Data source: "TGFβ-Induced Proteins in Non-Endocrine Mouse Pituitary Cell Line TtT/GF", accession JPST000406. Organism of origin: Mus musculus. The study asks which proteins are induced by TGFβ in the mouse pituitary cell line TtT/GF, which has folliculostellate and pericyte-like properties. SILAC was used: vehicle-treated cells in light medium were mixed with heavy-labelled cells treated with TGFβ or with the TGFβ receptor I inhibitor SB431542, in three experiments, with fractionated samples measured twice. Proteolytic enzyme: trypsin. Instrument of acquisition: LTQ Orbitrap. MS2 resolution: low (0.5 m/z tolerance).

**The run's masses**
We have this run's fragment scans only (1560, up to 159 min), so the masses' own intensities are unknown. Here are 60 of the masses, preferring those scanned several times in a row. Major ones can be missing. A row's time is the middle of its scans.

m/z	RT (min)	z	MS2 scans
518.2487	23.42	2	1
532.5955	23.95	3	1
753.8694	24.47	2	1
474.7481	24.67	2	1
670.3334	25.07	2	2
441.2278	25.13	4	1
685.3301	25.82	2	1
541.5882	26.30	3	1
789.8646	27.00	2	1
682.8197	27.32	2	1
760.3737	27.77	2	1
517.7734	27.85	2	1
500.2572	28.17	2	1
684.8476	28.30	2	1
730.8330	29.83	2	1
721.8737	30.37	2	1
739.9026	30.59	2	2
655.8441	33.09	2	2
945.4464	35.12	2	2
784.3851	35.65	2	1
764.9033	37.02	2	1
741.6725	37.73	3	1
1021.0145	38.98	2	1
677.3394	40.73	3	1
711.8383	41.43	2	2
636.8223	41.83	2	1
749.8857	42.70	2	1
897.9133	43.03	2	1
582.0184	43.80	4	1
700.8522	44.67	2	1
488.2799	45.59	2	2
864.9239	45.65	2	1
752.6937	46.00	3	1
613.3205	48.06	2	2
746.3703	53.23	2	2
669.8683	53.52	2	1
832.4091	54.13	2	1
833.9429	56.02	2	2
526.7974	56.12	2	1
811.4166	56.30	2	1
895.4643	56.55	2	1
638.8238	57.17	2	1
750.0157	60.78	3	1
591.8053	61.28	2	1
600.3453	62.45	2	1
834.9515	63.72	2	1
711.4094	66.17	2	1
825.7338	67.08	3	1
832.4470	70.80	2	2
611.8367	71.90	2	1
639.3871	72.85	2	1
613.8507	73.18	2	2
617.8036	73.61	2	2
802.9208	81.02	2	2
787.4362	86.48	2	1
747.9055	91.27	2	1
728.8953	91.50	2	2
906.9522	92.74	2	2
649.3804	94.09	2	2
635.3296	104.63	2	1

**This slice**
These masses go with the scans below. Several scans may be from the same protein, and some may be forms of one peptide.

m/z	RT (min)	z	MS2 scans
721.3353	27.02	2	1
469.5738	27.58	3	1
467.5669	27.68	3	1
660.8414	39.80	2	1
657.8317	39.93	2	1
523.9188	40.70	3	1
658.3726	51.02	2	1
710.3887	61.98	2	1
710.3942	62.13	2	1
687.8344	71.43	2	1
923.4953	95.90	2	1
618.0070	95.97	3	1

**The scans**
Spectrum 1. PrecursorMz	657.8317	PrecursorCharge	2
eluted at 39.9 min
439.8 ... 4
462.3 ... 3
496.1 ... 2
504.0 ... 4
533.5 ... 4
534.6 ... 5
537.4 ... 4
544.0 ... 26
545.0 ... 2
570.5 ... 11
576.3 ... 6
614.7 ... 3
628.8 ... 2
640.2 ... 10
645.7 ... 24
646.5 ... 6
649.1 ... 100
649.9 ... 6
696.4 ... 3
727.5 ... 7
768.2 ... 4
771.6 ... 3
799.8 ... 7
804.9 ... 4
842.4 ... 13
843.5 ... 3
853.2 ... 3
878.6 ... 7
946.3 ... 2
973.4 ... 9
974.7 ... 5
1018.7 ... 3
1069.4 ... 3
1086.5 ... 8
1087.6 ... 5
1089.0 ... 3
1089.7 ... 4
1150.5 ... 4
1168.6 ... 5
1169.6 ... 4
Matched peaks:
- 649.1: parent-H2O^2
- 544.0: y9^2
- 842.4: y7
- 973.4: y8
- 1086.5: y9
- 727.5: y6
- 1087.6: y9 iso1
- 1150.5: b10-H2O
- 843.5: y7 iso1
- 1069.4: b9
Best match: EVLMDC[+57.0215]AHLVK
P(correct): 0.99
From: Coiled-coil domain-containing protein 25 (Ccdc25, Q78PG9)

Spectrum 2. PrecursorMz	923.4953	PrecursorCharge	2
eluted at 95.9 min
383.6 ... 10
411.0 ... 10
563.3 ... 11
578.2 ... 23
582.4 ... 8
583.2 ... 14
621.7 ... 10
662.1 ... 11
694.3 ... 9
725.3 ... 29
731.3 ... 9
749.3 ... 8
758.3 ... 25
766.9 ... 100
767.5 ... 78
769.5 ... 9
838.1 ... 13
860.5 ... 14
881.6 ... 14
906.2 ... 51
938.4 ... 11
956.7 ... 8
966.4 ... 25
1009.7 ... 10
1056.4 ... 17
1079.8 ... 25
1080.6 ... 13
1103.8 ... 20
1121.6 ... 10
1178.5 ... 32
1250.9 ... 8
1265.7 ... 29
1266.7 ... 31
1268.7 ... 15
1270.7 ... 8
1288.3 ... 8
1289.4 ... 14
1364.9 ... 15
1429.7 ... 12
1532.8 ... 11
Matched peaks:
- 766.9: y14^2
- 767.5: b8
- 1178.5: y10
- 725.3: y6
- 1265.7: y11
- 1079.8: y9
- 966.4: y8
- 578.2: y5
- 1364.9: y12
- 1268.7: b12
- 1080.6: y9 iso1
- 563.3: b6-H2O
- 1532.8: y14
- 1121.6: b11
- 411.0: b4
- 749.3: b8-H2O
- 1250.9: b12-H2O
Best match: ELAPAVSVLQLFC[+57.0215]SSPK
P(correct): 0.99
From: Coatomer subunit gamma-1 (Copg1, Q9QZE5) (or a close relative)

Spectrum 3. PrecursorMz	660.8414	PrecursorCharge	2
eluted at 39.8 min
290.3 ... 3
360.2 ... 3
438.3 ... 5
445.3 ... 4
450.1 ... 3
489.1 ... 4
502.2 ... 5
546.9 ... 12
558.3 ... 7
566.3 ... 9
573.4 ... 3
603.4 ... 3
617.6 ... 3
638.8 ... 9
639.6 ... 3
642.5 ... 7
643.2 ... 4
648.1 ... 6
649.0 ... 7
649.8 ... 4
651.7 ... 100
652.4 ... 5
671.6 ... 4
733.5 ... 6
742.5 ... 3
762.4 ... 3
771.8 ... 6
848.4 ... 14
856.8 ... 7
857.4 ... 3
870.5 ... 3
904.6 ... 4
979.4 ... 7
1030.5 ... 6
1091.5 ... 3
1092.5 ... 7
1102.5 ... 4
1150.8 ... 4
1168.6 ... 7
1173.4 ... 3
Compared with scan 1, this peptide measures about 6.02 Da heavier. Moved by the same mass, divided by the ion's charge: scan 1's y6 to 733.5, y7 to 848.4, y8 to 979.4, y9 to 1092.5, y9^2 to 546.9.
Matched peaks:
- 651.7: parent-H2O^2
- 848.4: y7
- 546.9: y9^2
- 979.4: y8
- 1092.5: y9
- 1168.6: b10
- 733.5: y6
- 502.2: y4
- 445.3: a4
- 573.4: y5
Best match: EVLMDC[+57.0215]AHLVK[+6.0201]
P(correct): 0.99
From: Coiled-coil domain-containing protein 25 (Ccdc25, Q78PG9)

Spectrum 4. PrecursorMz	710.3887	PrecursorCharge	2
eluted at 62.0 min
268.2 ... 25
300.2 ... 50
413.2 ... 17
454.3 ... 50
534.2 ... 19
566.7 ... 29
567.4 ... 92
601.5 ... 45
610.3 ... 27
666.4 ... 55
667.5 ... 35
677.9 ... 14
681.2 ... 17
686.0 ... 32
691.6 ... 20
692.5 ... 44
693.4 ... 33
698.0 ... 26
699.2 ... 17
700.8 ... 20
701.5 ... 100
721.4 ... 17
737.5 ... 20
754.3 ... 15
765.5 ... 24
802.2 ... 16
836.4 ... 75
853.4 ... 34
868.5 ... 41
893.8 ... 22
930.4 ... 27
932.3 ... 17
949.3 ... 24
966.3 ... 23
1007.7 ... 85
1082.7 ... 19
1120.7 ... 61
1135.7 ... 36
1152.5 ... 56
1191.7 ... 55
Matched peaks:
- 701.5: parent-H2O^2
- 567.4: y4
- 1007.7: y8
- 1120.7: y9
- 666.4: y5
- 1191.7: y10
- 454.3: y3
- 300.2: b3
- 853.4: b8
- 268.2: y2
- 765.5: y6
- 413.2: b4
- 754.3: b7
Best match: NNALNQVVLWDK[+6.0201]
P(correct): 0.99
From: Signal peptidase complex subunit 3 (Spcs3, Q6ZWQ7)

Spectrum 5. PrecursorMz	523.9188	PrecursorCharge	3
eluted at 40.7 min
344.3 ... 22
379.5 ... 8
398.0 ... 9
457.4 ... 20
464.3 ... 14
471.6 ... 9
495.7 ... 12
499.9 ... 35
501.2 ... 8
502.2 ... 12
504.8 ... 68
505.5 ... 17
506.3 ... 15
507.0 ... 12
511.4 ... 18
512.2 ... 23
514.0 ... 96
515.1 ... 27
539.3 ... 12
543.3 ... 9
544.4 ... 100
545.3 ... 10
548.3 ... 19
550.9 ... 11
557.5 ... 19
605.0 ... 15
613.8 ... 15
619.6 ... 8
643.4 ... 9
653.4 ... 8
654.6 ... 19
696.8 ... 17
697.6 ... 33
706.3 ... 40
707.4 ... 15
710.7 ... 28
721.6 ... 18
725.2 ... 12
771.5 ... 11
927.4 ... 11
Matched peaks:
- 544.4: y4
- 514.0: b10^2
- 504.8: b10-H2O^2
- 706.3: y12^2
- 697.6: y12-H2O^2
- 344.3: y2
- 457.4: y3
- 557.5: b11^2
- 613.8: b12^2 or y11^2
- 464.3: b9^2
- 927.4: b9
- 545.3: y4 iso1
- 471.6: y12^3
- 398.0: b8-H2O^2
- 643.4: y5
Best match: GTWDHGASDVSLYR[+6.0201]
P(correct): 0.99
From: Collagen alpha-1(XII) chain (Col12a1, Q60847)

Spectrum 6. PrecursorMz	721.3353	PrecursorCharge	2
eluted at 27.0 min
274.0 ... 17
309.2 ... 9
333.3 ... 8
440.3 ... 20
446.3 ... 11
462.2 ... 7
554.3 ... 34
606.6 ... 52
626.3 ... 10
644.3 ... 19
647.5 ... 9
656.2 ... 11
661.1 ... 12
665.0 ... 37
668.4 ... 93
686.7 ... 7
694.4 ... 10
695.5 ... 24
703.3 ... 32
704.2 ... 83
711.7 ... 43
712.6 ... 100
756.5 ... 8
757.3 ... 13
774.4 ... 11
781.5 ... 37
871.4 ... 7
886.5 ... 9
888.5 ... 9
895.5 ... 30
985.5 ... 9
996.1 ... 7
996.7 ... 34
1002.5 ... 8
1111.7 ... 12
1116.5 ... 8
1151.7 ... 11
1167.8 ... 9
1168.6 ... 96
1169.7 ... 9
Matched peaks:
- 712.6: parent-H2O^2
- 1168.6: y10
- 668.4: y5
- 781.5: y6
- 665.0: y11^2
- 996.7: y8
- 554.3: y4
- 895.5: y7
- 440.3: y3
- 644.3: b6-NH3
- 274.0: b2
- 757.3: b7-NH3
- 1111.7: y9
- 661.1: b6
- 1151.7: y10-NH3
- 446.3: b4
- 774.4: b7
- 309.2: y2
- 985.5: b9-NH3
- 1169.7: y10 iso1
- 888.5: b8
- 1002.5: b9
- 756.5: b7-H2O
- 1116.5: b10-NH3
- 871.4: b8-NH3
Best match: LC[+57.0215]GDTNLNNMQR[+6.0201]
P(correct): 0.99
From: Importin-5 (Ipo5, Q8BKC5)

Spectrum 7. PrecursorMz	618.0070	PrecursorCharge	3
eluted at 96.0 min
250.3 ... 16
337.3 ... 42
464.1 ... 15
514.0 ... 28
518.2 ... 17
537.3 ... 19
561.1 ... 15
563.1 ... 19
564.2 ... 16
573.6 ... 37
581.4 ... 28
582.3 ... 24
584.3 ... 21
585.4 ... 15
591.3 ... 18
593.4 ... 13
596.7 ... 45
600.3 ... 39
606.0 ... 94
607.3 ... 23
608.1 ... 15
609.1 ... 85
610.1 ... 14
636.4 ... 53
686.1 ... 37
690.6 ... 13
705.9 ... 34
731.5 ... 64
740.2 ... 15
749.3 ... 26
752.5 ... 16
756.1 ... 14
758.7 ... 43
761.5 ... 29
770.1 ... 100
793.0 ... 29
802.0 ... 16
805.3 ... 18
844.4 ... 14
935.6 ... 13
Compared with scan 2, this peptide measures about 6.02 Da heavier. Moved by the same mass, divided by the ion's charge: scan 2's y5 to 584.3, y6 to 731.5, y14^2 to 770.1.
Matched peaks:
- 770.1: y14^2
- 731.5: y6
- 636.4: y11^2
- 758.7: b14^2
- 337.3: y3
- 686.1: y12^2
- 705.9: b13-H2O^2
- 793.0: b15-H2O^2
- 581.4: b6
- 584.3: y5
- 805.3: y15^2
- 802.0: b15^2
- 250.3: y2
- 844.4: y7
Best match: ELAPAVSVLQLFC[+57.0215]SSPK[+6.0201]
P(correct): 0.99
From: Coatomer subunit gamma-1 (Copg1, Q9QZE5) (or a close relative)

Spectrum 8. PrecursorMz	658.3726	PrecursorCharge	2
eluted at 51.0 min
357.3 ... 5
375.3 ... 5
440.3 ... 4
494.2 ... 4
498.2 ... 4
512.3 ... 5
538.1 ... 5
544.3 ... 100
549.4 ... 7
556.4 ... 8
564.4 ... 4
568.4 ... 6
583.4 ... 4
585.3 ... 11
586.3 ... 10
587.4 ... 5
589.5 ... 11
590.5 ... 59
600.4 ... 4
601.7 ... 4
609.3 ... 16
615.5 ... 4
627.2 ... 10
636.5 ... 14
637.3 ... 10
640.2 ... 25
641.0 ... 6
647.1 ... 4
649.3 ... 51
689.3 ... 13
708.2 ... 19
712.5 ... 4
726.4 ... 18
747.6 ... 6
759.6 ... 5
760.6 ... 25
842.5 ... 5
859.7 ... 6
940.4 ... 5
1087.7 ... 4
Matched peaks:
- 544.3: y11^2
- 590.5: y6
- 649.3: parent-H2O^2
- 760.6: y8
- 726.4: b7
- 609.3: b6-H2O
- 689.3: y7
- 627.2: b6
- 556.4: b5
- 859.7: y9
- 842.5: y9-NH3
- 1087.7: y11
Best match: EVPMVAVPPVGSK[+6.0201]
P(correct): 0.90
From: Ribosome-binding protein 1 (Rrbp1, Q99PL5)

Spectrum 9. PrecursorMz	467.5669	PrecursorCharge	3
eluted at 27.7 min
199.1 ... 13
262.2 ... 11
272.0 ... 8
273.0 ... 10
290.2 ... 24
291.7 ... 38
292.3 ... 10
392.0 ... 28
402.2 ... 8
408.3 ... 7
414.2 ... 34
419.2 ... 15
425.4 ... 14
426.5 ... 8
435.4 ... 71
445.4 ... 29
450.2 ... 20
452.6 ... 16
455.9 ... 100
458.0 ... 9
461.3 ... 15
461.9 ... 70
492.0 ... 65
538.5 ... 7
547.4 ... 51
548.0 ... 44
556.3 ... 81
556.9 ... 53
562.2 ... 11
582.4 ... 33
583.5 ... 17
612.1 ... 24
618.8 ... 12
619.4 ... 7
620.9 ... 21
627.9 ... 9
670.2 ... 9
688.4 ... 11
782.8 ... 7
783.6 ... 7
Matched peaks:
- 556.3: y10^2
- 435.4: y8^2
- 461.9: parent-H2O^3
- 492.0: y9^2
- 291.7: y5^2
- 582.4: y5
- 445.4: y4
- 392.0: y7^2
- 290.2: b2
- 620.9: y11^2
- 419.2: b3
- 618.8: b11-H2O^2
- 688.4: b6-H2O
- 262.2: a2
- 627.9: b11^2
- 272.0: b2-H2O
Best match: C[+57.0215]EELSSLHGQLK
P(correct): 0.99
From: Ribosome-binding protein 1 (Rrbp1, Q99PL5)

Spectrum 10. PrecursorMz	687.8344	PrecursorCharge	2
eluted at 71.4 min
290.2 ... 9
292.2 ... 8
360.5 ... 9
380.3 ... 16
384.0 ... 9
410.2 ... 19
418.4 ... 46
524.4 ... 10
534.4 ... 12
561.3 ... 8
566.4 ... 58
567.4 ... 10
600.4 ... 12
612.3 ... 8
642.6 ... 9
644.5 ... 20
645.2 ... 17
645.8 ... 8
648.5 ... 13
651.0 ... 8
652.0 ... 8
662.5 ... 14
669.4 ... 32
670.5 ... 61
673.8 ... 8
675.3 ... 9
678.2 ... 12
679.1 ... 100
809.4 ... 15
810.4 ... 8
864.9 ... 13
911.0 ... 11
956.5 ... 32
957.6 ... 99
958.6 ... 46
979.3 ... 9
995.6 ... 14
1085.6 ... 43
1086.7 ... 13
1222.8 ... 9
Matched peaks:
- 679.1: parent-H2O^2
- 957.6: y7
- 566.4: y4
- 418.4: b3
- 958.6: y7 iso1
- 1085.6: y8
- 380.3: y3
- 809.4: b6
- 995.6: b7
- 662.5: b5
- 1086.7: y8 iso1
- 567.4: y4 iso1
- 290.2: b2
- 810.4: b6 iso1
Best match: C[+57.0215]EQPFFWNIK[+6.0201]
P(correct): 0.99
From: WD repeat and FYVE domain-containing protein 1 (Wdfy1, E9Q4P1)

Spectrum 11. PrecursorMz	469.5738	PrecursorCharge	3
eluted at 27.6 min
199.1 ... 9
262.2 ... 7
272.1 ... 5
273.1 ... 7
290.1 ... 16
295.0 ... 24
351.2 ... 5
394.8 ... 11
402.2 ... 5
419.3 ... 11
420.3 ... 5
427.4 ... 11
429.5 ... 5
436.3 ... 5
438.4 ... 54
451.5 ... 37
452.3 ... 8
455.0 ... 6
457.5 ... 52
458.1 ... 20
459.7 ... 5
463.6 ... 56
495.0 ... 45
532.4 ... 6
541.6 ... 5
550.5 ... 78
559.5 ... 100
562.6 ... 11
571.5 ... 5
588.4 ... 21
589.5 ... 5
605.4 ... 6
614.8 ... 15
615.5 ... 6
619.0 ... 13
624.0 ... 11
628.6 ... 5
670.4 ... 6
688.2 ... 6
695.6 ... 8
Relative to scan 9, this peptide measures about 6.02 Da heavier. The peaks in common include that scan's b2 and b3. Shifted by that mass, divided by the ion's charge: that scan's y4 to 451.5, y5 to 588.4, y5^2 to 295.0, y7^2 to 394.8, y8^2 to 438.4.
Matched peaks:
- 559.5: y10^2
- 463.6: parent-H2O^3
- 438.4: y8^2
- 495.0: y9^2
- 451.5: y4
- 295.0: y5^2
- 588.4: y5
- 290.1: b2
- 562.6: b10-H2O^2
- 394.8: y7^2
- 624.0: y11^2
- 419.3: b3
- 452.3: y4 iso1
- 262.2: a2
- 532.4: b4
- 272.1: b2-H2O
- 351.2: y6^2
- 589.5: y5 iso1
Best match: C[+57.0215]EELSSLHGQLK[+6.0201]
P(correct): 0.99
From: Ribosome-binding protein 1 (Rrbp1, Q99PL5)

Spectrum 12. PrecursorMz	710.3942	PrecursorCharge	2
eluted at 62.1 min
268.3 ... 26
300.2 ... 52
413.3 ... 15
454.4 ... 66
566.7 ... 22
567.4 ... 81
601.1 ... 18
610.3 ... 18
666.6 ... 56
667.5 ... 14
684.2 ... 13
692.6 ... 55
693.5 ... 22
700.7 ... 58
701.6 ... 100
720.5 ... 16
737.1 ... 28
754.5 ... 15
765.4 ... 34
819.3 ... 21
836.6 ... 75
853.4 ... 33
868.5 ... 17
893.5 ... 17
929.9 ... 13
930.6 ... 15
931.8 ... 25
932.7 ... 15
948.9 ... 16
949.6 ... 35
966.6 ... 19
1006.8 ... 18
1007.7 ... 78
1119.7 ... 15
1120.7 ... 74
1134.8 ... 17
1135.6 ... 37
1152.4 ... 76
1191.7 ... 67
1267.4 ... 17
The same precursor as scan 4 and at about the same time. Shared peaks include scan 4's y2, y3, y4, y5, y6, y8, y9 and y10.
Matched peaks:
- 701.6: parent-H2O^2
- 567.4: y4
- 1007.7: y8
- 1152.4: b10
- 1120.7: y9
- 1191.7: y10
- 454.4: y3
- 666.6: y5
- 300.2: b3
- 949.6: b9-NH3
- 765.4: y6
- 853.4: b8
- 268.3: y2
- 966.6: b9
- 893.5: y7
- 1134.8: b10-H2O
- 413.3: b4
- 754.5: b7
- 667.5: y5 iso1
Best match: NNALNQVVLWDK[+6.0201]
P(correct): 0.90
From: Signal peptidase complex subunit 3 (Spcs3, Q6ZWQ7)

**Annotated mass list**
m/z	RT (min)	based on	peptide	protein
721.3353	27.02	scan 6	LC[+57.0215]GDTNLNNMQR[+6.0201]	Ipo5
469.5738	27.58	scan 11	C[+57.0215]EELSSLHGQLK[+6.0201]	Rrbp1
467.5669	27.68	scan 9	C[+57.0215]EELSSLHGQLK	Rrbp1
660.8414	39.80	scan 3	EVLMDC[+57.0215]AHLVK[+6.0201]	Ccdc25
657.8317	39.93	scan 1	EVLMDC[+57.0215]AHLVK	Ccdc25
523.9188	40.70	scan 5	GTWDHGASDVSLYR[+6.0201]	Col12a1
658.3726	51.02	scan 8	EVPMVAVPPVGSK[+6.0201]	Rrbp1
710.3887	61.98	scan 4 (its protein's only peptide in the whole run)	NNALNQVVLWDK[+6.0201]	Spcs3 (rests on one peptide)
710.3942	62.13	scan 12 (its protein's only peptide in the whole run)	NNALNQVVLWDK[+6.0201]	Spcs3 (rests on one peptide)
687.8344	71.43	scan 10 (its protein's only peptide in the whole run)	C[+57.0215]EQPFFWNIK[+6.0201]	Wdfy1 (rests on one peptide)
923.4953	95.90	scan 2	ELAPAVSVLQLFC[+57.0215]SSPK	Copg1 (or a close relative)
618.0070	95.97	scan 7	ELAPAVSVLQLFC[+57.0215]SSPK[+6.0201]	Copg1 (or a close relative)

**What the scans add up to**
- Scans 8, 9 and 11: 2 peptides of Ribosome-binding protein 1 (Rrbp1, Q99PL5). These scans cover residues 176-188 and 1136-1147 of its 1605 residues.